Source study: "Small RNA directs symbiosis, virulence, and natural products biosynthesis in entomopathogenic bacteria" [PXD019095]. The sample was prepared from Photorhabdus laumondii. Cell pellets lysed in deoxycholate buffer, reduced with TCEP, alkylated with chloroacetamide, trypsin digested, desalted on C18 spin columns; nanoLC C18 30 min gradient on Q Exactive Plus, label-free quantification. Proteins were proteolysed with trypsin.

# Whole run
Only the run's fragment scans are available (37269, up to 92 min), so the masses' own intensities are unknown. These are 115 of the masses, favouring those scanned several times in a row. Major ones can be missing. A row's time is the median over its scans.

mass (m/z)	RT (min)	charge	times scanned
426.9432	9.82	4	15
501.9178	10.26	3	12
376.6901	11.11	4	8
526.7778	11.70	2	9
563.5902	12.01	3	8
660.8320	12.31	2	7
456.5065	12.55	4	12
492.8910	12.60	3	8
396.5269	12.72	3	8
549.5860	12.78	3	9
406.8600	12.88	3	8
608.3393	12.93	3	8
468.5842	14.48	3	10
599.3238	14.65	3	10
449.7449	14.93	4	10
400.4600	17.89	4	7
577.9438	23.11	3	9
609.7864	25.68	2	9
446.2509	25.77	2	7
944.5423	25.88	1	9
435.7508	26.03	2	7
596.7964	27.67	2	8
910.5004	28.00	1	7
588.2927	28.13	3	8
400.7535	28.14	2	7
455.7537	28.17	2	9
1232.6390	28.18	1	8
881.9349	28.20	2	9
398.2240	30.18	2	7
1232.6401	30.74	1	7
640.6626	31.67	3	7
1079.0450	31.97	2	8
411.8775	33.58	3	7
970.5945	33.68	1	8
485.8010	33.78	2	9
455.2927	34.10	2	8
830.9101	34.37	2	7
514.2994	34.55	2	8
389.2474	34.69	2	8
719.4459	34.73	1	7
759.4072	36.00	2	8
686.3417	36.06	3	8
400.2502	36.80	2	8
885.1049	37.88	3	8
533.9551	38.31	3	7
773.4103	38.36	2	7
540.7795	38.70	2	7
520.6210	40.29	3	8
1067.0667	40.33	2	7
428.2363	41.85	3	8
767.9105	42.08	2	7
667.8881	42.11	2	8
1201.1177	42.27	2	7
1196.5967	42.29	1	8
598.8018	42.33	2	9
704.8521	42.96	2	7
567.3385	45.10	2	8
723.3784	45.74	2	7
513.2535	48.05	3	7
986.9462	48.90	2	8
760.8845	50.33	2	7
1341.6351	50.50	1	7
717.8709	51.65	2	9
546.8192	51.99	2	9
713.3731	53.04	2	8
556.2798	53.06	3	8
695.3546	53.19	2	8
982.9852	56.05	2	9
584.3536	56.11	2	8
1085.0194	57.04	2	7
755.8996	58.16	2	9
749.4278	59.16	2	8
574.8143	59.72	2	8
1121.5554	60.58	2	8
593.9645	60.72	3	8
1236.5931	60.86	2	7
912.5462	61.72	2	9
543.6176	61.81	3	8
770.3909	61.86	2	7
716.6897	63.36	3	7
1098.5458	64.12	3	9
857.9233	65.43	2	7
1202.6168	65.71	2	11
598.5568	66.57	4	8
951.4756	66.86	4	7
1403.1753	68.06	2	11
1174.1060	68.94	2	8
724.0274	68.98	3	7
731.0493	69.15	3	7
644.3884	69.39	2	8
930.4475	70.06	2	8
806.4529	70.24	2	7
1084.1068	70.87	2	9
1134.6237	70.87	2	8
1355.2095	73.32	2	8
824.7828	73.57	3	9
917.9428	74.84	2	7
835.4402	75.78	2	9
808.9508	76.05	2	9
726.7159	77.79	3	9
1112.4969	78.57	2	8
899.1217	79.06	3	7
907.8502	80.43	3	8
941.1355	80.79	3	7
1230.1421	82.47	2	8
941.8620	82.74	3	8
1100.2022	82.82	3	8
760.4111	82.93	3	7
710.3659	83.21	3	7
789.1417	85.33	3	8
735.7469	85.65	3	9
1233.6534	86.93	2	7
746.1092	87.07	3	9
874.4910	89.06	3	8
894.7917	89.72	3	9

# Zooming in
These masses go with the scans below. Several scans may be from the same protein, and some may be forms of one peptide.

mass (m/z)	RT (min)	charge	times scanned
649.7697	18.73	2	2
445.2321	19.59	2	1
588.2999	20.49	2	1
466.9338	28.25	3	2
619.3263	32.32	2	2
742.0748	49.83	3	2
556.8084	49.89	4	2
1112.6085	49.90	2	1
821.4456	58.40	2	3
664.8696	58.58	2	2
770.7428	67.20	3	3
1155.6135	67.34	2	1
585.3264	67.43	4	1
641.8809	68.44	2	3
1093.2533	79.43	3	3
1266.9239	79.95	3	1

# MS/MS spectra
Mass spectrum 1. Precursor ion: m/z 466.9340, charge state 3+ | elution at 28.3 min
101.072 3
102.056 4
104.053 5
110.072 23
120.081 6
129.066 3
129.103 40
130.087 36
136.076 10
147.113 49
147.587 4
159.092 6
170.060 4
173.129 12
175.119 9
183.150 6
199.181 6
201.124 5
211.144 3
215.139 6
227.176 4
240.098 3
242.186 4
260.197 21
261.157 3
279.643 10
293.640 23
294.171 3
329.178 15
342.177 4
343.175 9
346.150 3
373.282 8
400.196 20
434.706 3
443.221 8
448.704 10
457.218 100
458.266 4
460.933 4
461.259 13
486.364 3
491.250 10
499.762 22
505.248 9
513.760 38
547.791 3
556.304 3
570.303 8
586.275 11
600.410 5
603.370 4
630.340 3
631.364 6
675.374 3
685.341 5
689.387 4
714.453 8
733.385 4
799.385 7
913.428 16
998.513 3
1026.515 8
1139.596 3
Fragment assignments: 147.113 is y1 +K; 260.197 is y2 +L; 373.282 is y3 +L; 486.364 is y4 +L; 600.410 is y5 +N; 714.453 is y6 +N; 631.364 is y10++; 294.171 is b2 +HR; 147.587 is b2++; 586.275 is b4 +YE; 293.640 is b4++; 685.341 is b5 +V; 343.175 is b5++; 799.385 is b6 +N; 400.196 is b6++; 913.428 is b7 +N; 1026.515 is b8 +L; 513.760 is b8++; 1139.596 is b9 +L; 570.303 is b9++; 129.103 is y1-H2O; 130.087 is y1-NH3; 242.186 is y2-H2O; 448.704 is b7-NH3++; 505.248 is b8-NH3++; 998.513 is a8; 460.933 is prec-H2O+++; 461.259 is prec-NH3+++; 199.181 is LL-CO internal; 227.176 is LL internal; 342.177 is NNL internal; 102.056 is E immonium; 110.072 is H immonium; 136.076 is Y immonium
Peptide: HRYEVNNLLLK
Confidence in the match: firm, 99%
From: CTP synthase (pyrG, Q7N836)

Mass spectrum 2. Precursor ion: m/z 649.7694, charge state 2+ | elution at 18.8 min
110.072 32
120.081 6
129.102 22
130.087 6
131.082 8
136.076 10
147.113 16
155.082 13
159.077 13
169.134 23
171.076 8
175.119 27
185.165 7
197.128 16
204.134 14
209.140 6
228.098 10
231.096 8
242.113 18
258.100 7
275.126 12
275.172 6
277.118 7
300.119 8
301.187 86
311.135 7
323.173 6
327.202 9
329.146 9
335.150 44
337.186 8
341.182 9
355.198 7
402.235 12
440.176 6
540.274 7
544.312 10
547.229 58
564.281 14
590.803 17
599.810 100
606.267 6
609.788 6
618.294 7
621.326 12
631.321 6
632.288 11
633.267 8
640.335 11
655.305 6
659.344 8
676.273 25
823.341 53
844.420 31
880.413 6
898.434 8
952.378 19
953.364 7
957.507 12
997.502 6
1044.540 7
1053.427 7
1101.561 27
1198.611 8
Fragment assignments: 175.119 is y1 +R; 335.150 is y2 +C[+57.0215]; 547.229 is y4 +PD; 676.273 is y5 +E; 823.341 is y6 +F; 952.378 is y7 +E; 1053.427 is y8 +T; 159.077 is b2 +AS; 228.098 is b3-H2O; 329.146 is b4-H2O; 131.082 is a2; 120.081 is F immonium
Peptide: ASSTEFEPDC[+57.0215]R
Confidence in the match: firm, 99%
From: CTP synthase (pyrG, Q7N836)

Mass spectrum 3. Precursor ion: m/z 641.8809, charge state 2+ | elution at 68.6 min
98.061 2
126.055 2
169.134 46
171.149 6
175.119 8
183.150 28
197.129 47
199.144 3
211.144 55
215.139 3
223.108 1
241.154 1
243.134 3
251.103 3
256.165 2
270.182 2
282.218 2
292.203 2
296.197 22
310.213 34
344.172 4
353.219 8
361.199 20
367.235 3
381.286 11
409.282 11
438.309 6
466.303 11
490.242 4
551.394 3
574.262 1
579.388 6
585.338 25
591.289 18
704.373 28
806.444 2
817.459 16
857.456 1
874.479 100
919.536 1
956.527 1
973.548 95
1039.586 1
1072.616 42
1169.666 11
Fragment assignments: 175.119 is y1 +R; 361.199 is y2 +W; 490.242 is y3 +E; 591.289 is y4 +T; 704.373 is y5 +I; 817.459 is y6 +L; 874.479 is y7 +G; 973.548 is y8 +V; 1072.616 is y9 +V; 1169.666 is y10 +P; 585.338 is y10++; 211.144 is b2 +LP; 310.213 is b3 +V; 409.282 is b4 +V; 466.303 is b5 +G; 579.388 is b6 +L; 344.172 is y2-NH3; 574.262 is y4-NH3; 857.456 is y7-NH3; 956.527 is y8-NH3; 292.203 is b3-H2O; 183.150 is a2; 282.218 is a3; 381.286 is a4; 438.309 is a5; 551.394 is a6; 169.134 is PV-CO internal; 171.149 is VV-CO internal; 197.129 is PV internal; 199.144 is VV internal; 215.139 is IT internal; 256.165 is VVG internal; 270.182 is VGL internal; 296.197 is PVV internal; 353.219 is PVVG internal
Peptide: LPVVGLITEWR
Confidence in the match: firm, 99%
From: CTP synthase (pyrG, Q7N836)

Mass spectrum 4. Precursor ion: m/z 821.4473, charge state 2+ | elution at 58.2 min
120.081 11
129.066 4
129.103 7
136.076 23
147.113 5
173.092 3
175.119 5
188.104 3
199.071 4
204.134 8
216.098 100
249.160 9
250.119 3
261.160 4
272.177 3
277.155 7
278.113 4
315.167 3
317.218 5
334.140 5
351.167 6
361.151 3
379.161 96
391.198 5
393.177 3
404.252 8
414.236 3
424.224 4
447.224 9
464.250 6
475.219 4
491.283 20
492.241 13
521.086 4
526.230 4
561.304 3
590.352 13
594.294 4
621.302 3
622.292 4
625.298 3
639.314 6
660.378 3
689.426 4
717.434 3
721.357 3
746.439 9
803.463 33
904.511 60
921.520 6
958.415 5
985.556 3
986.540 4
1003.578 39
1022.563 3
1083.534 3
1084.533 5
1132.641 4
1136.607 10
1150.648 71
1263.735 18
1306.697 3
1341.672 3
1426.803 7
Fragment assignments: 147.113 is y1 +K; 204.134 is y2 +G; 317.218 is y3 +L; 404.252 is y4 +S; 491.283 is y5 +S; 590.352 is y6 +V; 689.426 is y7 +V; 746.439 is y8 +G; 803.463 is y9 +G; 904.511 is y10 +T; 1003.578 is y11 +V; 1150.648 is y12 +F; 1263.735 is y13 +I; 1426.803 is y14 +Y; 216.098 is b2 +TN; 379.161 is b3 +Y; 492.241 is b4 +I; 639.314 is b5 +F; 129.103 is y1-H2O; 1132.641 is y12-H2O; 199.071 is b2-NH3; 361.151 is b3-H2O; 475.219 is b4-NH3; 621.302 is b5-H2O; 622.292 is b5-NH3; 721.357 is b6-NH3; 188.104 is a2; 351.167 is a3; 464.250 is a4; 249.160 is YI-CO internal; 250.119 is NY-CO internal; 261.160 is IF internal; 277.155 is YI internal; 278.113 is NY internal; 315.167 is VTGG internal; 391.198 is NYI internal; 424.224 is YIF internal; 120.081 is F immonium; 136.076 is Y immonium
Peptide: TNYIFVTGGVVSSLGK
Confidence in the match: firm, 99%
From: CTP synthase (pyrG, Q7N836)
Looks chimeric with: TAYGINTGFGLLASTR (2+), giving 173.092 is b2; 175.119 is y1; 393.177 is b4; 717.434 is y7; 921.520 is y9; 1022.563 is y10; 1136.607 is y11; 1306.697 is y13

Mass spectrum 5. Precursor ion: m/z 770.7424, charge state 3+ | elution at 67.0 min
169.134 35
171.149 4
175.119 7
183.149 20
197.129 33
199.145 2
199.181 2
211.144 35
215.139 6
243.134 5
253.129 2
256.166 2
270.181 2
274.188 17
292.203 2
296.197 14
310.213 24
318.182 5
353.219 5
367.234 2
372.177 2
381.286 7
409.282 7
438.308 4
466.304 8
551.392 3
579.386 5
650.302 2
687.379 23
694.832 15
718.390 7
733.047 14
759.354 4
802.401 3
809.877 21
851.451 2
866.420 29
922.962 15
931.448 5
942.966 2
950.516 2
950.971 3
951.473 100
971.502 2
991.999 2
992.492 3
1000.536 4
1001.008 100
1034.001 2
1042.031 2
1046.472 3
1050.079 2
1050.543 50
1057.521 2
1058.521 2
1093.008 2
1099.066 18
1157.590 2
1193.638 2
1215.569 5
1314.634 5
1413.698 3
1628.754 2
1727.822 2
Compared with scan 3, this peptide measures about 1027.46 Da heavier. The peaks in common include that scan's b2, b3, b4, b5, b6 and y1. Shifted by that mass, divided by the ion's charge: scan 3's y10++ to 1099.066 (y19++ here).
Fragment assignments: 175.119 is y1 +R; 274.188 is y2 +V; 687.379 is y6; 802.401 is y7 +D; 931.448 is y8 +E; 1046.472 is y9 +D; 694.832 is y11++ +WR; 759.354 is y12++ +E; 809.877 is y13++ +T; 866.420 is y14++ +I; 922.962 is y15++ +L; 951.473 is y16++ +G; 1001.008 is y17++ +V; 1050.543 is y18++ +V; 1099.066 is y19++ +P; 733.047 is y19+++; 211.144 is b2 +LP; 310.213 is b3 +V; 409.282 is b4 +V; 466.304 is b5 +G; 579.386 is b6 +L; 942.966 is y16-NH3++; 991.999 is y17-H2O++; 992.492 is y17-NH3++; 1042.031 is y18-NH3++; 292.203 is b3-H2O; 183.149 is a2; 381.286 is a4; 438.308 is a5; 551.392 is a6; 169.134 is PV-CO internal; 171.149 is VV-CO internal; 197.129 is PV internal; 199.145 is VV internal; 215.139 is IT internal; 243.134 is LE internal; 256.166 is VVG internal; 270.181 is VGL internal; 296.197 is PVV internal; 353.219 is PVVG internal
Peptide: LPVVGLITEWRDEDGNLEVR
Confidence in the match: firm, 99%
From: CTP synthase (pyrG, Q7N836)

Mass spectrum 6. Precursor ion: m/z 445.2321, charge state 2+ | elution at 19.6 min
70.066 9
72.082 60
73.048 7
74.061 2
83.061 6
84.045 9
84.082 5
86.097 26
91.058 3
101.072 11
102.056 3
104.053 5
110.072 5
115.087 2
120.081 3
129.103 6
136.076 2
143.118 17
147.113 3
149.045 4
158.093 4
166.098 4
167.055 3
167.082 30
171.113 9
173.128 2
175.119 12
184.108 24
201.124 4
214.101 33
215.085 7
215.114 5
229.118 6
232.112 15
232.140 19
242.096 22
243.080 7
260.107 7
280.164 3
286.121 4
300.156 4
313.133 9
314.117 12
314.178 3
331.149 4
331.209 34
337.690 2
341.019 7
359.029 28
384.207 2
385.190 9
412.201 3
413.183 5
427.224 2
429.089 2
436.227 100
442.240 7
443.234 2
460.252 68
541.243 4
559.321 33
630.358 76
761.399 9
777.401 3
Fragment assignments: 175.119 is y1 +R; 232.140 is y2 +G; 331.209 is y3 +V; 460.252 is y4 +E; 559.321 is y5 +V; 280.164 is y5++; 630.358 is y6 +A; 761.399 is y7 +M; 260.107 is b2 +QM; 158.093 is y1-NH3; 215.114 is y2-NH3; 442.240 is y4-H2O; 242.096 is b2-H2O; 243.080 is b2-NH3; 313.133 is b3-H2O; 314.117 is b3-NH3; 412.201 is b4-H2O; 413.183 is b4-NH3; 541.243 is b5-H2O; 101.072 is a1; 232.112 is a2; 436.227 is prec-H2O++; 143.118 is AV-CO internal; 171.113 is AV internal; 201.124 is VE-CO internal; 229.118 is VE internal; 300.156 is AVE internal; 72.082 is V immonium; 84.045 is E-H2O immonium; 102.056 is E immonium; 104.053 is M immonium
Peptide: QMAVEVGR
Confidence in the match: firm, 99%
From: CTP synthase (pyrG, Q7N836)

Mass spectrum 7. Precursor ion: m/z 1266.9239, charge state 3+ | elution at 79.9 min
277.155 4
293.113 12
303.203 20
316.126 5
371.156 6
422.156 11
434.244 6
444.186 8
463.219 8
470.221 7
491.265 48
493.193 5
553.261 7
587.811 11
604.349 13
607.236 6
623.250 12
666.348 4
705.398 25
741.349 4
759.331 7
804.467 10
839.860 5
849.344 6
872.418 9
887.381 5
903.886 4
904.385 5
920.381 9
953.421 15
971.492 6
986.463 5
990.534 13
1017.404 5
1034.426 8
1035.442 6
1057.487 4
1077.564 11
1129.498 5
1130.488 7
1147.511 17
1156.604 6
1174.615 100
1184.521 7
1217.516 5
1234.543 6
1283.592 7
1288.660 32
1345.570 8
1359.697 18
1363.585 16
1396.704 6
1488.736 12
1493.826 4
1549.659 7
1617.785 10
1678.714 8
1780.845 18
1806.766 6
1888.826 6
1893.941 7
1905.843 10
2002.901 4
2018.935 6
Fragment assignments: 303.203 is y3 +VGK; 434.244 is y4 +M; 491.265 is y5 +G; 604.349 is y6 +I; 705.398 is y7 +T; 804.467 is y8 +V; 990.534 is y10 +GE; 1077.564 is y11 +S; 1174.615 is y12 +P; 587.811 is y12++; 1288.660 is y13 +N; 1359.697 is y14 +A; 1488.736 is y15 +E; 1617.785 is y16 +E; 1780.845 is y17 +Y; 1893.941 is y18 +I; 463.219 is b4; 623.250 is b5 +C[+57.0215]; 849.344 is b7 +PE; 920.381 is b8 +A; 1034.426 is b9 +N; 1147.511 is b10 +L; 1234.543 is b11 +S; 1363.585 is b12 +E; 1549.659 is b13 +W; 1678.714 is b14 +E; 1806.766 is b15 +Q; 1905.843 is b16 +V; 2018.935 is b17 +I; 1156.604 is y12-H2O; 1017.404 is b9-NH3; 1129.498 is b10-H2O; 1130.488 is b10-NH3; 1217.516 is b11-NH3; 1345.570 is b12-H2O; 277.155 is IY internal; 293.113 is YE internal; 316.126 is EW internal; 371.156 is PSGE internal; 422.156 is YEE internal; 444.186 is WEQ internal; 470.221 is PSGEV internal; 493.193 is YEEA internal; 1035.442 is b9 isotope
Peptide: FSLDC[+57.0215]PEANLSEWEQVIYEEANPSGEVTIGMVGK
Confidence in the match: firm, 99%
From: CTP synthase (pyrG, Q7N836)

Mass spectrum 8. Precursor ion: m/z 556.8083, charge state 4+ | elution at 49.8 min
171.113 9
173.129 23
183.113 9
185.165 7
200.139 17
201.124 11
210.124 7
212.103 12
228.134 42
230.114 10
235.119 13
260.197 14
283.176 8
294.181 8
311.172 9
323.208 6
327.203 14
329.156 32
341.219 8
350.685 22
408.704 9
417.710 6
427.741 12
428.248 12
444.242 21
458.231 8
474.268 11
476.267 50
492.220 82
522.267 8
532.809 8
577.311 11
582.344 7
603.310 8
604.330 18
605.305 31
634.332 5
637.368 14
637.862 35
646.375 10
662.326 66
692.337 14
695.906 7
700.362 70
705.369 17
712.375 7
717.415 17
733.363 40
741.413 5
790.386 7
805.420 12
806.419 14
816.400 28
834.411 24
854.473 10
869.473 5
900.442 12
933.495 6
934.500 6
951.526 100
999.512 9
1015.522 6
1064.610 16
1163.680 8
Fragment assignments: 260.197 is y2 +IK; 604.330 is y5 +TNE; 717.415 is y6 +I; 854.473 is y7 +H; 427.741 is y7++; 951.526 is y8 +P; 476.267 is y8++; 1064.610 is y9 +I; 532.809 is y9++; 1163.680 is y10 +V; 582.344 is y10++; 646.375 is y11++ +Q; 695.906 is y12++ +V; 329.156 is b3 +RGD; 492.220 is b4 +Y; 605.305 is b5 +L; 662.326 is b6 +G; 733.363 is b7 +A; 834.411 is b8 +T; 417.710 is b8++; 934.500 is y8-NH3; 637.862 is y11-NH3++; 816.400 is b8-H2O; 408.704 is b8-H2O++; 522.267 is b10-H2O++; 577.311 is a5; 634.332 is a6; 705.369 is a7; 806.419 is a8; 171.113 is LG internal; 173.129 is TV-CO internal; 183.113 is TV-H2O internal; 200.139 is VQ-CO internal; 201.124 is TV internal; 212.103 is GAT-H2O internal; 228.134 is VQ internal; 230.114 is GAT internal; 235.119 is PH internal; 327.203 is VQV internal; 341.219 is QVI internal; 428.248 is TVQV internal; 458.231 is ITNE internal; 692.337 is PHITNE internal
Peptide: RGDYLGATVQVIPHITNEIK
Confidence in the match: firm, 99%
From: CTP synthase (pyrG, Q7N836)

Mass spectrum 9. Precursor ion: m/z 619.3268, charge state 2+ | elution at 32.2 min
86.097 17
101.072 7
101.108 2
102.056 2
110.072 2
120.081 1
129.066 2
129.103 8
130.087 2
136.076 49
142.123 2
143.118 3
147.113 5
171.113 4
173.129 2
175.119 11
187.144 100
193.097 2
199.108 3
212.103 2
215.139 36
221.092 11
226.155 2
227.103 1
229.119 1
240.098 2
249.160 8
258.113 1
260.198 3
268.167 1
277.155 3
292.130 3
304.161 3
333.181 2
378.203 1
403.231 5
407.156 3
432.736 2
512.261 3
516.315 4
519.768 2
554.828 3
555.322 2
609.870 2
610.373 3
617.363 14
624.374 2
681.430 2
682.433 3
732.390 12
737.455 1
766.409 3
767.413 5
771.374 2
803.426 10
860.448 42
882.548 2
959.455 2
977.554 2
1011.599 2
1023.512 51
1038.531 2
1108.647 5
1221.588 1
Fragment assignments: 175.119 is y1 +R; 304.161 is y2 +E; 403.231 is y3 +V; 516.315 is y4 +I; 617.363 is y5 +T; 732.390 is y6 +D; 803.426 is y7 +A; 860.448 is y8 +G; 1023.512 is y9 +Y; 512.261 is y9++; 215.139 is b2 +TL; 378.203 is b3 +Y; 187.144 is a2; 101.072 is GA-CO internal; 129.066 is GA internal; 193.097 is YG-CO internal; 221.092 is YG internal; 229.119 is VE internal; 249.160 is LY-CO internal; 277.155 is LY internal; 292.130 is YGA internal; 407.156 is YGAD internal; 86.097 is L/I immonium; 102.056 is E immonium; 136.076 is Y immonium
Peptide: TLYGADTIVER
Confidence in the match: firm, 99%
From: CTP synthase (pyrG, Q7N836)

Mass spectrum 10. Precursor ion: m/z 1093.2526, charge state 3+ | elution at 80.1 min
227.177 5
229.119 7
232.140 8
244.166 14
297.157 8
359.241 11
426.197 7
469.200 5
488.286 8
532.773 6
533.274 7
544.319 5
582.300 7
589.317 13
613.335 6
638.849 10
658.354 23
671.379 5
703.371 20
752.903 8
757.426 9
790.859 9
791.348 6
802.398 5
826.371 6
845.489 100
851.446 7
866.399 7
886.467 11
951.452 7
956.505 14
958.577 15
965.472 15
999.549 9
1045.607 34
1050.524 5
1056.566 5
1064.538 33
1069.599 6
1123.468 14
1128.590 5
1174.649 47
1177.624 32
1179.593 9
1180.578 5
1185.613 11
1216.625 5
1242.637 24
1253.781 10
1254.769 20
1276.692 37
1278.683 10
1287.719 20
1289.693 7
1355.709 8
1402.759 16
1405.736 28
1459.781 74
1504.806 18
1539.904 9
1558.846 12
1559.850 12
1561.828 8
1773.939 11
Fragment assignments: 359.241 is y3 +AIR; 488.286 is y4 +E; 845.489 is y7 +PFL; 958.577 is y8 +L; 1045.607 is y9 +S; 1174.649 is y10 +E; 1402.759 is y12 +DI; 1459.781 is y13 +G; 1558.846 is y14 +V; 1773.939 is y17 +GGT; 227.177 is b2 +II; 866.399 is b9; 965.472 is b10 +V; 1064.538 is b11 +V; 532.773 is b11++; 1177.624 is b12 +L; 589.317 is b12++; 1276.692 is b13 +V; 638.849 is b13++; 1405.736 is b14 +E; 703.371 is b14++; 1504.806 is b15 +V; 752.903 is b15++; 1561.828 is b16 +G; 851.446 is b18-H2O++; 229.119 is VE internal; 671.379 is PFLEAI internal; 533.274 is b11++ isotope; 1559.850 is y14 isotope
Peptide: IISGGEGHDVVLVEVGGTVGDIESLPFLEAIR
Confidence in the match: firm, 99%
From: CTP synthase (pyrG, Q7N836)
Looks chimeric with: QESNLYC[+57.0215]EVPVNFAMAALGGEIEVPTLDGR (3+), giving 232.140 is y2; 658.354 is y6; 757.426 is y7; 886.467 is y8; 999.549 is y9; 1123.468 is b9; 1128.590 is y10; 1185.613 is y11; 1242.637 is y12; 1355.709 is y13

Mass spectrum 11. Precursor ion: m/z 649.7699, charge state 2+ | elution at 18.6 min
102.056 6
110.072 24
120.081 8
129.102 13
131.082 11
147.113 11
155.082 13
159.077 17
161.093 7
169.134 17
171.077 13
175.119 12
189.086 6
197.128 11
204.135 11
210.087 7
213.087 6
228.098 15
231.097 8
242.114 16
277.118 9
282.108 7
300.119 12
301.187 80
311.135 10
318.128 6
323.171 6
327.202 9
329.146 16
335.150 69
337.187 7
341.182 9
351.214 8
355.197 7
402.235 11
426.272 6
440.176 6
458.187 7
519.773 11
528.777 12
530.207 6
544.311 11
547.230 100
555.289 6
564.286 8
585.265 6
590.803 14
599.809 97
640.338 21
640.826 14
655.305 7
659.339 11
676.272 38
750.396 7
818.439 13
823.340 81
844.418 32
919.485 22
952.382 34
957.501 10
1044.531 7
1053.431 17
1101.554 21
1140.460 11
The same precursor as scan 2 and at about the same time. The peaks in common include that scan's b2, y1, y2, y4, y5, y6, y7 and y8.
Fragment assignments: 175.119 is y1 +R; 335.150 is y2 +C[+57.0215]; 547.230 is y4 +PD; 676.272 is y5 +E; 823.340 is y6 +F; 952.382 is y7 +E; 1053.431 is y8 +T; 1140.460 is y9 +S; 159.077 is b2 +AS; 530.207 is y4-NH3; 228.098 is b3-H2O; 329.146 is b4-H2O; 458.187 is b5-H2O; 131.082 is a2; 300.119 is STE-H2O internal; 318.128 is STE internal; 102.056 is E immonium; 120.081 is F immonium
Peptide: ASSTEFEPDC[+57.0215]R
Confidence in the match: firm, 99%
From: CTP synthase (pyrG, Q7N836)

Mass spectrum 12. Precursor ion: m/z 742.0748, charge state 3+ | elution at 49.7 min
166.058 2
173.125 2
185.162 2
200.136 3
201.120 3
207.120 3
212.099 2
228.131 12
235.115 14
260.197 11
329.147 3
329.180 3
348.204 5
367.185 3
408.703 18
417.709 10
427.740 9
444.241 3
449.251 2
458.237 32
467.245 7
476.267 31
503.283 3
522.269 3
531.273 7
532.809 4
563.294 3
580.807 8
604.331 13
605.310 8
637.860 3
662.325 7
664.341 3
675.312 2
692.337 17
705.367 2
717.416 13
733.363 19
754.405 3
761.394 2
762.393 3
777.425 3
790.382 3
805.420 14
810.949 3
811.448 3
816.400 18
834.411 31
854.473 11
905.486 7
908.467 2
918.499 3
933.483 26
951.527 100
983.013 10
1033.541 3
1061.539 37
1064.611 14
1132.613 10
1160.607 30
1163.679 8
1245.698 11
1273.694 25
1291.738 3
The same neutral mass as scan 8, in a different charge state and at about the same time. Shared peaks include that scan's y6, y7, y7++, y8, y8++, y9, y9++ and y10.
Fragment assignments: 260.197 is y2 +IK; 503.283 is y4 +NE; 604.331 is y5 +T; 717.416 is y6 +I; 854.473 is y7 +H; 427.740 is y7++; 951.527 is y8 +P; 476.267 is y8++; 1064.611 is y9 +I; 532.809 is y9++; 1163.679 is y10 +V; 1291.738 is y11 +Q; 605.310 is b5; 662.325 is b6 +G; 733.363 is b7 +A; 367.185 is b7++; 834.411 is b8 +T; 417.709 is b8++; 933.483 is b9 +V; 467.245 is b9++; 1061.539 is b10 +Q; 531.273 is b10++; 1160.607 is b11 +V; 580.807 is b11++; 1273.694 is b12 +I; 754.405 is b14++ +PH; 810.949 is b15++ +I; 918.499 is b17++ +TN; 983.013 is b18++ +E; 637.860 is y11-NH3++; 816.400 is b8-H2O; 408.703 is b8-H2O++; 458.237 is b9-H2O++; 522.269 is b10-H2O++; 705.367 is a7; 905.486 is a9; 1033.541 is a10; 1132.613 is a11; 1245.698 is a12; 173.125 is TV-CO internal; 200.136 is VQ-CO internal; 201.120 is TV internal; 207.120 is PH-CO internal; 228.131 is VQ internal; 235.115 is PH internal; 329.180 is TVQ internal; 348.204 is IPH internal; 449.251 is PHIT internal; 563.294 is PHITN internal; 692.337 is PHITNE internal; 811.448 is b15++ isotope
Peptide: RGDYLGATVQVIPHITNEIK
Confidence in the match: firm, 99%
From: CTP synthase (pyrG, Q7N836)

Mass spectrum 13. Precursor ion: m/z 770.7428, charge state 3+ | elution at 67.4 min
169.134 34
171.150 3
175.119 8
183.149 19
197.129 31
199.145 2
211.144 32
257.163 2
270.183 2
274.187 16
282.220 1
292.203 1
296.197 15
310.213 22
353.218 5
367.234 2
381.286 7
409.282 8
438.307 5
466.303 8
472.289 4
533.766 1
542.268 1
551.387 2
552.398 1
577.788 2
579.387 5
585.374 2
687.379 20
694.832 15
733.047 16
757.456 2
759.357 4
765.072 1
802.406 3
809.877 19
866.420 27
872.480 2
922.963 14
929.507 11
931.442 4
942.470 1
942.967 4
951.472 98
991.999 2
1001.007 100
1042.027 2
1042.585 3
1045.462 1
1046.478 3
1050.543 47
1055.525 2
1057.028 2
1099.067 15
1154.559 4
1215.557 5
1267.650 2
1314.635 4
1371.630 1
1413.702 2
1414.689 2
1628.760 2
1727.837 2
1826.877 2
The same precursor as scan 5 and at about the same time. Recurring here: scan 5's y13++, y14++, y15++, y16++, y17++, y18++, y19++ and y19+++.
Fragment assignments: 175.119 is y1 +R; 274.187 is y2 +V; 687.379 is y6; 802.406 is y7 +D; 931.442 is y8 +E; 1046.478 is y9 +D; 694.832 is y11++ +WR; 759.357 is y12++ +E; 809.877 is y13++ +T; 866.420 is y14++ +I; 922.963 is y15++ +L; 951.472 is y16++ +G; 1001.007 is y17++ +V; 1050.543 is y18++ +V; 1099.067 is y19++ +P; 733.047 is y19+++; 211.144 is b2 +LP; 310.213 is b3 +V; 409.282 is b4 +V; 466.303 is b5 +G; 579.387 is b6 +L; 257.163 is y2-NH3; 1371.630 is y11-NH3; 942.470 is y16-H2O++; 942.967 is y16-NH3++; 991.999 is y17-H2O++; 1042.027 is y18-NH3++; 292.203 is b3-H2O; 183.149 is a2; 282.220 is a3; 381.286 is a4; 438.307 is a5; 551.387 is a6; 765.072 is prec-NH3+++; 169.134 is PV-CO internal; 171.150 is VV-CO internal; 197.129 is PV internal; 199.145 is VV internal; 270.183 is VGL internal; 296.197 is PVV internal; 353.218 is PVVG internal; 552.398 is a6 isotope
Peptide: LPVVGLITEWRDEDGNLEVR
Confidence in the match: firm, 99%
From: CTP synthase (pyrG, Q7N836)

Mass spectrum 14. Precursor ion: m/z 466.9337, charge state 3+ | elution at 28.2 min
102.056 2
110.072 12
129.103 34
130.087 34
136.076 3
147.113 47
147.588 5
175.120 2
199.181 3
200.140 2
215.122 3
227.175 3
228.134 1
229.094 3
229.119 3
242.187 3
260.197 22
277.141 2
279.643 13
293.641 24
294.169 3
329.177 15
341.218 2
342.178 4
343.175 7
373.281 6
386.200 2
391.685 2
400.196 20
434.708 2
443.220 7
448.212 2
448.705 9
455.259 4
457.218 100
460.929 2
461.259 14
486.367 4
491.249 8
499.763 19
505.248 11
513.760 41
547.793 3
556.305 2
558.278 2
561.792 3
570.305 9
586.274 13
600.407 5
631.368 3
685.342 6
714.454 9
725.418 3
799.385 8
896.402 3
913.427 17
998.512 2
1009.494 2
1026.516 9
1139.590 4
The same precursor as scan 1 and at about the same time. The peaks in common include scan 1's b9++, y1, y2, y3, y4, y5, y6 and y10++.
Fragment assignments: 147.113 is y1 +K; 260.197 is y2 +L; 373.281 is y3 +L; 486.367 is y4 +L; 600.407 is y5 +N; 714.454 is y6 +N; 631.368 is y10++; 294.169 is b2 +HR; 147.588 is b2++; 229.119 is b3++ +Y; 586.274 is b4 +E; 293.641 is b4++; 685.342 is b5 +V; 343.175 is b5++; 799.385 is b6 +N; 400.196 is b6++; 913.427 is b7 +N; 1026.516 is b8 +L; 513.760 is b8++; 1139.590 is b9 +L; 570.305 is b9++; 129.103 is y1-H2O; 130.087 is y1-NH3; 242.187 is y2-H2O; 277.141 is b2-NH3; 391.685 is b6-NH3++; 896.402 is b7-NH3; 448.212 is b7-H2O++; 448.705 is b7-NH3++; 1009.494 is b8-NH3; 505.248 is b8-NH3++; 561.792 is b9-NH3++; 558.278 is a4; 998.512 is a8; 460.929 is prec-H2O+++; 461.259 is prec-NH3+++; 199.181 is LL-CO internal; 200.140 is NL-CO internal; 227.175 is LL internal; 228.134 is NL internal; 229.094 is NN internal; 341.218 is NLL internal; 342.178 is NNL internal; 455.259 is NNLL internal; 102.056 is E immonium; 110.072 is H immonium; 136.076 is Y immonium
Peptide: HRYEVNNLLLK
Confidence in the match: firm, 99%
From: CTP synthase (pyrG, Q7N836)

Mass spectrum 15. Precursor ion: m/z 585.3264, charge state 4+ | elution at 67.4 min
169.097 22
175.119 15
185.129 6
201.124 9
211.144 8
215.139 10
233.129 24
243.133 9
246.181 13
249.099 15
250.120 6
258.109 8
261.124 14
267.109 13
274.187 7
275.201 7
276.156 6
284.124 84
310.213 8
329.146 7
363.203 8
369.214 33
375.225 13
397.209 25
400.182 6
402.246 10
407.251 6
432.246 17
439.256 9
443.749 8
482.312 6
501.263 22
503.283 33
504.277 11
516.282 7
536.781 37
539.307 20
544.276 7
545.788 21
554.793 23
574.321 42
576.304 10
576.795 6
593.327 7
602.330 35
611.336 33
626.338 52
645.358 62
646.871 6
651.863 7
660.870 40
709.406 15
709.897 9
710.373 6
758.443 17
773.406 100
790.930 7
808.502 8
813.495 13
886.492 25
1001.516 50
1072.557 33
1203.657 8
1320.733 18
Fragment assignments: 246.181 is y2 +VK; 375.225 is y3 +E; 432.246 is y4 +G; 503.283 is y5 +A; 574.321 is y6 +A; 645.358 is y7 +A; 758.443 is y8 +L; 267.109 is b2 +EH; 554.793 is b9++; 611.336 is b10++ +L; 1320.733 is b11 +V; 660.870 is b11++; 790.930 is b13++ +PY; 249.099 is b2-H2O; 545.788 is b9-H2O++; 1203.657 is b10-H2O; 602.330 is b10-H2O++; 651.863 is b11-H2O++; 185.129 is LA internal; 215.139 is TL internal; 233.129 is PY-CO internal; 258.109 is AGE internal; 261.124 is PY internal; 310.213 is LVP internal; 329.146 is AAGE internal; 516.282 is PYLAA internal; 504.277 is y5 isotope
Peptide: EHTLYLHLTLVPYLAAAGEVK
Confidence in the match: firm, 99%
From: CTP synthase (pyrG, Q7N836)

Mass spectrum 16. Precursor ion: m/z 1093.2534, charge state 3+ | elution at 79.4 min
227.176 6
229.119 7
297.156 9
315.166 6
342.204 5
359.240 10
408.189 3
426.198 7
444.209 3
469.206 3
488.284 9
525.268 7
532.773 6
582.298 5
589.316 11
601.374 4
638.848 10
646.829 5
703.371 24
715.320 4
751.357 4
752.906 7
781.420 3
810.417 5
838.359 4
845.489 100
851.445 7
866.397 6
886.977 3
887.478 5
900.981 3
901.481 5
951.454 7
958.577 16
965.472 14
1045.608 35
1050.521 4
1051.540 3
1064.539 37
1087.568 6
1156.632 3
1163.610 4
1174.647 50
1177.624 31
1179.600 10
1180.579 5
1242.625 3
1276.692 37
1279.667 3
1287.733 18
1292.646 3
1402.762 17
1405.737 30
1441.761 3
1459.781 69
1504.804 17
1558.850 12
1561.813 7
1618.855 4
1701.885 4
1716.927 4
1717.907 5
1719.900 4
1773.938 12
Same precursor as scan 10. The peaks in common include scan 10's y7, y8, y9, y10, y12, y13, y14 and y17.
Fragment assignments: 359.240 is y3 +AIR; 488.284 is y4 +E; 601.374 is y5 +L; 845.489 is y7 +PF; 958.577 is y8 +L; 1045.608 is y9 +S; 1174.647 is y10 +E; 1287.733 is y11 +I; 1402.762 is y12 +D; 1459.781 is y13 +G; 1558.850 is y14 +V; 1716.927 is y16 +GT; 1773.938 is y17 +G; 887.478 is y17++; 227.176 is b2 +II; 866.397 is b9; 965.472 is b10 +V; 1064.539 is b11 +V; 532.773 is b11++; 1177.624 is b12 +L; 589.316 is b12++; 1276.692 is b13 +V; 638.848 is b13++; 1405.737 is b14 +E; 703.371 is b14++; 1504.804 is b15 +V; 752.906 is b15++; 1561.813 is b16 +G; 781.420 is b16++; 1618.855 is b17 +G; 1719.900 is b18 +T; 1156.632 is y10-H2O; 1441.761 is y13-H2O; 1701.885 is b18-H2O; 851.445 is b18-H2O++; 900.981 is b19-H2O++; 1087.568 is prec-NH3+++; 229.119 is VE internal; 315.166 is ISGG internal; 342.204 is LVE internal; 901.481 is b19-H2O++ isotope; 1717.907 is y16 isotope
Peptide: IISGGEGHDVVLVEVGGTVGDIESLPFLEAIR
Confidence in the match: firm, 99%
From: CTP synthase (pyrG, Q7N836)

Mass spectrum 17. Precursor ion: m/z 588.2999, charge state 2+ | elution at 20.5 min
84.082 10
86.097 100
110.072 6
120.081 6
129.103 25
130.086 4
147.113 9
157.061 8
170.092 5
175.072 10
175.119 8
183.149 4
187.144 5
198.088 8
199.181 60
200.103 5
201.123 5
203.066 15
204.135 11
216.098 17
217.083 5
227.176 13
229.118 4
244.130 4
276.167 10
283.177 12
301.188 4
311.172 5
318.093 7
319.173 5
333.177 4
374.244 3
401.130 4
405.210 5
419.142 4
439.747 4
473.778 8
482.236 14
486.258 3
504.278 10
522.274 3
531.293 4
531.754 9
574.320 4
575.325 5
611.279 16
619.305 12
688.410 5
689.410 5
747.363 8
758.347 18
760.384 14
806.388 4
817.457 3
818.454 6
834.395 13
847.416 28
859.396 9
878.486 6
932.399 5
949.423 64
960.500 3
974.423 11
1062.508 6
Fragment assignments: 175.119 is y1 +R; 276.167 is y2 +T; 405.210 is y3 +E; 504.278 is y4 +V; 619.305 is y5 +D; 747.363 is y6 +Q; 834.395 is y7 +S; 949.423 is y8 +D; 1062.508 is y9 +L; 531.754 is y9++; 227.176 is b2 +LL; 932.399 is y8-NH3; 199.181 is a2; 175.072 is DS-CO internal; 198.088 is SQ-H2O internal; 201.123 is LD-CO internal; 203.066 is DS internal; 216.098 is SQ internal; 229.118 is LD internal; 86.097 is L/I immonium
Peptide: LLDSQDVETR
Confidence in the match: firm, 99%
From: CTP synthase (pyrG, Q7N836)

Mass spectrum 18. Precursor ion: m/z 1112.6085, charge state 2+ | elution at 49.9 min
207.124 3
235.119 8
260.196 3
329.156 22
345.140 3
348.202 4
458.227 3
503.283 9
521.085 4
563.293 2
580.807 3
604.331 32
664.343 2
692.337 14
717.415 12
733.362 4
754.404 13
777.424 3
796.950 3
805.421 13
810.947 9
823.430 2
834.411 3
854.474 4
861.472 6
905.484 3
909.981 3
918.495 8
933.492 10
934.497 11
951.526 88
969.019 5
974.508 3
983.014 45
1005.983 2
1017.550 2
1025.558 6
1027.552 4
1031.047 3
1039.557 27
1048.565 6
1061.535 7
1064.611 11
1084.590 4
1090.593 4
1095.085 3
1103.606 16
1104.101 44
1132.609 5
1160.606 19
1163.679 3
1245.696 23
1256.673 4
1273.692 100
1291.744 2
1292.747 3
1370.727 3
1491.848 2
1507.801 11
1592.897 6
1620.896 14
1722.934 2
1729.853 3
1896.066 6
The same neutral mass as scan 12, in a different charge state and at about the same time. The peaks in common include scan 12's y4, y5, y6, y7, y8, y9, y10 and y11.
Fragment assignments: 260.196 is y2 +IK; 503.283 is y4 +NE; 604.331 is y5 +T; 717.415 is y6 +I; 854.474 is y7 +H; 951.526 is y8 +P; 1064.611 is y9 +I; 1163.679 is y10 +V; 1291.744 is y11 +Q; 1491.848 is y13 +TV; 1896.066 is y17; 329.156 is b3 +RGD; 733.362 is b7; 834.411 is b8 +T; 1061.535 is b10 +VQ; 1160.606 is b11 +V; 580.807 is b11++; 1273.692 is b12 +I; 1507.801 is b14 +PH; 754.404 is b14++; 1620.896 is b15 +I; 810.947 is b15++; 861.472 is b16++ +T; 918.495 is b17++ +N; 983.014 is b18++ +E; 1039.557 is b19++ +I; 934.497 is y8-NH3; 1025.558 is y19-H2O++; 1256.673 is b12-NH3; 909.981 is b17-NH3++; 974.508 is b18-NH3++; 1031.047 is b19-NH3++; 1132.609 is a11; 1245.696 is a12; 1592.897 is a15; 1103.606 is prec-H2O++; 1104.101 is prec-NH3++; 207.124 is PH-CO internal; 235.119 is PH internal; 345.140 is TNE internal; 348.202 is IPH internal; 458.227 is ITNE internal; 563.293 is PHITN internal; 692.337 is PHITNE internal; 1292.747 is y11 isotope
Peptide: RGDYLGATVQVIPHITNEIK
Confidence in the match: firm, 99%
From: CTP synthase (pyrG, Q7N836)

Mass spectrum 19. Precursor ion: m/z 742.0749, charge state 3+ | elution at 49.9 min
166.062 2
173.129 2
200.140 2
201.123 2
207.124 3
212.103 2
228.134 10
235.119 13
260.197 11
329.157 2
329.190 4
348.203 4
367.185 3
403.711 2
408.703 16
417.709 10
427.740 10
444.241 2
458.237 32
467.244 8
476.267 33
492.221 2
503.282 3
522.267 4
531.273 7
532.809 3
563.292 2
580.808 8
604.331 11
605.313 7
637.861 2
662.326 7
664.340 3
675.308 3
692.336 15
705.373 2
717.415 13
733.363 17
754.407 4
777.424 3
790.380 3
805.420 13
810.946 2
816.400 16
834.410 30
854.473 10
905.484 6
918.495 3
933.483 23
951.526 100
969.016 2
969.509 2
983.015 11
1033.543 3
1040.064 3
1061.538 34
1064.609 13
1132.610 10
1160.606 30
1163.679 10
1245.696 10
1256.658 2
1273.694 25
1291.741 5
The same precursor as scan 12 and at about the same time. Recurring here: that scan's y7, y7++, y8, y8++, y9, y9++, y10 and y11.
Fragment assignments: 260.197 is y2 +IK; 503.282 is y4 +NE; 604.331 is y5 +T; 717.415 is y6 +I; 854.473 is y7 +H; 427.740 is y7++; 951.526 is y8 +P; 476.267 is y8++; 1064.609 is y9 +I; 532.809 is y9++; 1163.679 is y10 +V; 1291.741 is y11 +Q; 329.157 is b3 +RGD; 492.221 is b4 +Y; 662.326 is b6 +LG; 733.363 is b7 +A; 367.185 is b7++; 834.410 is b8 +T; 417.709 is b8++; 933.483 is b9 +V; 467.244 is b9++; 1061.538 is b10 +Q; 531.273 is b10++; 1160.606 is b11 +V; 580.808 is b11++; 1273.694 is b12 +I; 754.407 is b14++ +PH; 810.946 is b15++ +I; 918.495 is b17++ +TN; 983.015 is b18++ +E; 637.861 is y11-NH3++; 816.400 is b8-H2O; 408.703 is b8-H2O++; 458.237 is b9-H2O++; 522.267 is b10-H2O++; 1256.658 is b12-NH3; 705.373 is a7; 905.484 is a9; 1033.543 is a10; 1132.610 is a11; 1245.696 is a12; 173.129 is TV-CO internal; 200.140 is VQ-CO internal; 201.123 is TV internal; 207.124 is PH-CO internal; 228.134 is VQ internal; 235.119 is PH internal; 348.203 is IPH internal; 563.292 is PHITN internal; 692.336 is PHITNE internal
Peptide: RGDYLGATVQVIPHITNEIK
Confidence in the match: firm, 99%
From: CTP synthase (pyrG, Q7N836)

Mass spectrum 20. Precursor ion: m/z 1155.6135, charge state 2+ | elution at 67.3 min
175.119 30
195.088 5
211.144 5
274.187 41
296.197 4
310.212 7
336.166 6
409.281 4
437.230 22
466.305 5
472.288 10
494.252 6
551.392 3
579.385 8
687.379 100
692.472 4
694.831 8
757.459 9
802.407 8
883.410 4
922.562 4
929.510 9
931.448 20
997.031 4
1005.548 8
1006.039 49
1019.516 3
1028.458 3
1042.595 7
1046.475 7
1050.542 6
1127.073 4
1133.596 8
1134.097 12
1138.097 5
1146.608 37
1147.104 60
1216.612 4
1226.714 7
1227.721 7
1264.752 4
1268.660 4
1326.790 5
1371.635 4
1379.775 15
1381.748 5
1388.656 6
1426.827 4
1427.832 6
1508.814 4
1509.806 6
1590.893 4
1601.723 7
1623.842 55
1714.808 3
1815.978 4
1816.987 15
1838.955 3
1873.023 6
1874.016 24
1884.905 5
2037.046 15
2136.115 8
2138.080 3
The same neutral mass as scan 13, in a different charge state and at about the same time. Shared peaks include scan 13's y1, y2, y6, y7, y8, y9, y11++ and y18++.
Fragment assignments: 175.119 is y1 +R; 274.187 is y2 +V; 687.379 is y6; 802.407 is y7 +D; 931.448 is y8 +E; 1046.475 is y9 +D; 1388.656 is y11 +WR; 694.831 is y11++; 1050.542 is y18++; 211.144 is b2 +LP; 310.212 is b3 +V; 409.281 is b4 +V; 466.305 is b5 +G; 579.385 is b6 +L; 692.472 is b7 +I; 922.562 is b9 +TE; 1264.752 is b11 +WR; 1379.775 is b12 +D; 1508.814 is b13 +E; 1623.842 is b14 +D; 2037.046 is b18; 2136.115 is b19 +V; 1028.458 is y9-H2O; 1371.635 is y11-NH3; 1601.723 is y13-NH3; 1714.808 is y14-NH3; 1884.905 is y16-NH3; 551.392 is a6; 1146.608 is prec-H2O++; 1147.104 is prec-NH3++; 296.197 is PVV internal; 1509.806 is b13 isotope
Peptide: LPVVGLITEWRDEDGNLEVR
Confidence in the match: firm, 99%
From: CTP synthase (pyrG, Q7N836)

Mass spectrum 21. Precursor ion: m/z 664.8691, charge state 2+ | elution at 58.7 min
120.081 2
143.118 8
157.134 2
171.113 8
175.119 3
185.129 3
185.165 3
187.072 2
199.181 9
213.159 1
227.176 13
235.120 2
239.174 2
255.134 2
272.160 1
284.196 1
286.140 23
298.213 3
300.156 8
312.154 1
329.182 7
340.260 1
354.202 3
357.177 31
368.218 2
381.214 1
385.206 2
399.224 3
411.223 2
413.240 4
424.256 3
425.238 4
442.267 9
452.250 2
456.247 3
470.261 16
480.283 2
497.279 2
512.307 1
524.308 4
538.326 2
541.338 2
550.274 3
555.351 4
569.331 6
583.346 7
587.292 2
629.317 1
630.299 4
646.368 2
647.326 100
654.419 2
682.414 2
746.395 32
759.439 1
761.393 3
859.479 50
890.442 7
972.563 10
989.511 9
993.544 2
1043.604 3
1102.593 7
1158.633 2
Fragment assignments: 175.119 is y1 +R; 550.274 is y6; 647.326 is y7 +P; 746.395 is y8 +V; 859.479 is y9 +L; 972.563 is y10 +I; 1043.604 is y11 +A; 1158.633 is y12 +D; 171.113 is b2 +GL; 286.140 is b3 +D; 357.177 is b4 +A; 470.261 is b5 +I; 583.346 is b6 +L; 682.414 is b7 +V; 630.299 is y7-NH3; 452.250 is b5-H2O; 143.118 is a2; 329.182 is a4; 442.267 is a5; 555.351 is a6; 654.419 is a7; 157.134 is AI-CO internal; 185.129 is AI internal; 185.165 is LV-CO internal; 187.072 is DA internal; 199.181 is IL-CO internal; 213.159 is LV internal; 227.176 is IL internal; 298.213 is AIL internal; 300.156 is LDA internal; 413.240 is LDAI internal; 120.081 is F immonium
Peptide: GLDAILVPGGFGGR
Confidence in the match: firm, 99%
From: CTP synthase (pyrG, Q7N836)

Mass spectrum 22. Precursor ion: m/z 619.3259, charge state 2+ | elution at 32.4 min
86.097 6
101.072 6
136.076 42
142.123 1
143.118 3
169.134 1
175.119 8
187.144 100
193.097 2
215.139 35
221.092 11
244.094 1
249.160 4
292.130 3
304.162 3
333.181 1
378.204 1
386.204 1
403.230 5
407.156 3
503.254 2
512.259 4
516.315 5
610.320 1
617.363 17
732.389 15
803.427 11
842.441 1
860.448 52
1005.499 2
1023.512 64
Same precursor as scan 9 and at about the same time. Shared peaks include that scan's y3, y4, y5, y6, y7, y8, y9 and y9++.
Fragment assignments: 175.119 is y1 +R; 304.162 is y2 +E; 403.230 is y3 +V; 516.315 is y4 +I; 617.363 is y5 +T; 732.389 is y6 +D; 803.427 is y7 +A; 860.448 is y8 +G; 1023.512 is y9 +Y; 512.259 is y9++; 215.139 is b2 +TL; 378.204 is b3 +Y; 386.204 is y3-NH3; 842.441 is y8-H2O; 1005.499 is y9-H2O; 503.254 is y9-H2O++; 187.144 is a2; 610.320 is prec-H2O++; 193.097 is YG-CO internal; 221.092 is YG internal; 244.094 is GAD internal; 292.130 is YGA internal; 407.156 is YGAD internal; 86.097 is L/I immonium; 136.076 is Y immonium
Peptide: TLYGADTIVER
Confidence in the match: firm, 99%
From: CTP synthase (pyrG, Q7N836)

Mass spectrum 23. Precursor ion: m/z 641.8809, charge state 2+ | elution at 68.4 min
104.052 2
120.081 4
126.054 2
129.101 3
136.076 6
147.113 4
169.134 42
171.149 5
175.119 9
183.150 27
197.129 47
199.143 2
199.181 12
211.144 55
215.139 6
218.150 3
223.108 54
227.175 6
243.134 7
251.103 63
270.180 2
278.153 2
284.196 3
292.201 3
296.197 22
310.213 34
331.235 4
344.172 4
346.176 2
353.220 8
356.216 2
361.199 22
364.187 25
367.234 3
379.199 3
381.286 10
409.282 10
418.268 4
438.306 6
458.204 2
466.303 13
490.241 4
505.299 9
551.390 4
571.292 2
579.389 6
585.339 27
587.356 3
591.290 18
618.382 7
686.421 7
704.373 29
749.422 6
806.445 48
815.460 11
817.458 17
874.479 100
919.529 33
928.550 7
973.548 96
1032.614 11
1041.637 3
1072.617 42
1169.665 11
Same precursor as scan 3 and at about the same time. Recurring here: scan 3's y4, y5, y6, y7, y8, y9, y10 and y10++.
Fragment assignments: 175.119 is y1 +R; 361.199 is y2 +W; 490.241 is y3 +E; 591.290 is y4 +T; 704.373 is y5 +I; 817.458 is y6 +L; 874.479 is y7 +G; 973.548 is y8 +V; 1072.617 is y9 +V; 1169.665 is y10 +P; 585.339 is y10++; 211.144 is b2 +LP; 310.213 is b3 +V; 409.282 is b4 +V; 466.303 is b5 +G; 579.389 is b6 +L; 344.172 is y2-NH3; 292.201 is b3-H2O; 183.150 is a2; 381.286 is a4; 438.306 is a5; 551.390 is a6; 169.134 is PV-CO internal; 171.149 is VV-CO internal; 197.129 is PV internal; 199.143 is VV internal; 199.181 is LI-CO internal; 215.139 is IT internal; 227.175 is LI internal; 270.180 is VGL internal; 284.196 is GLI internal; 296.197 is PVV internal; 353.220 is PVVG internal
Peptide: LPVVGLITEWR
Confidence in the match: firm, 99%
From: CTP synthase (pyrG, Q7N836)
Looks chimeric with: SYIIGMLSSLAK (2+), giving 147.113 is y1; 218.150 is y2; 251.103 is b2; 331.235 is y3; 364.187 is b3; 418.268 is y4; 505.299 is y5; 618.382 is y6; 749.422 is y7; 806.445 is y8; 919.529 is y9; 1032.614 is y10

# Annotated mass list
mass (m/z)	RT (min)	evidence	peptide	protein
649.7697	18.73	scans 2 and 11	ASSTEFEPDC[+57.0215]R	pyrG
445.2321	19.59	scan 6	QMAVEVGR	pyrG
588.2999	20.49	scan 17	LLDSQDVETR	pyrG
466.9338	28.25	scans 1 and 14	HRYEVNNLLLK	pyrG
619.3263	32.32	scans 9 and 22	TLYGADTIVER	pyrG
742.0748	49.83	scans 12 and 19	RGDYLGATVQVIPHITNEIK	pyrG
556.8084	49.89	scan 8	RGDYLGATVQVIPHITNEIK	pyrG
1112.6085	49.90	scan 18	RGDYLGATVQVIPHITNEIK	pyrG
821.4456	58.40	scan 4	TNYIFVTGGVVSSLGK	pyrG
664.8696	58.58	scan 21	GLDAILVPGGFGGR	pyrG
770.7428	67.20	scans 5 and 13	LPVVGLITEWRDEDGNLEVR	pyrG
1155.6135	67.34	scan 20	LPVVGLITEWRDEDGNLEVR	pyrG
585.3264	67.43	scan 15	EHTLYLHLTLVPYLAAAGEVK	pyrG
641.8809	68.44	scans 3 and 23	LPVVGLITEWR	pyrG
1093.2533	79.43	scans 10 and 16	IISGGEGHDVVLVEVGGTVGDIESLPFLEAIR	pyrG
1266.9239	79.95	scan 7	FSLDC[+57.0215]PEANLSEWEQVIYEEANPSGEVTIGMVGK	pyrG

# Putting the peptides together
- Scans 1, 2, 3, 4, 5, 6, 7, 8, 9, 10, 11, 12, 13, 14, 15, 16, 17, 18, 19, 20, 21, 22 and 23: 13 peptides of CTP synthase (pyrG, Q7N836). These scans cover residues 3-18, 105-124, 127-187, 264-297, 327-336, 343-356, 399-429, 456-466 and 469-479 of its 545 residues.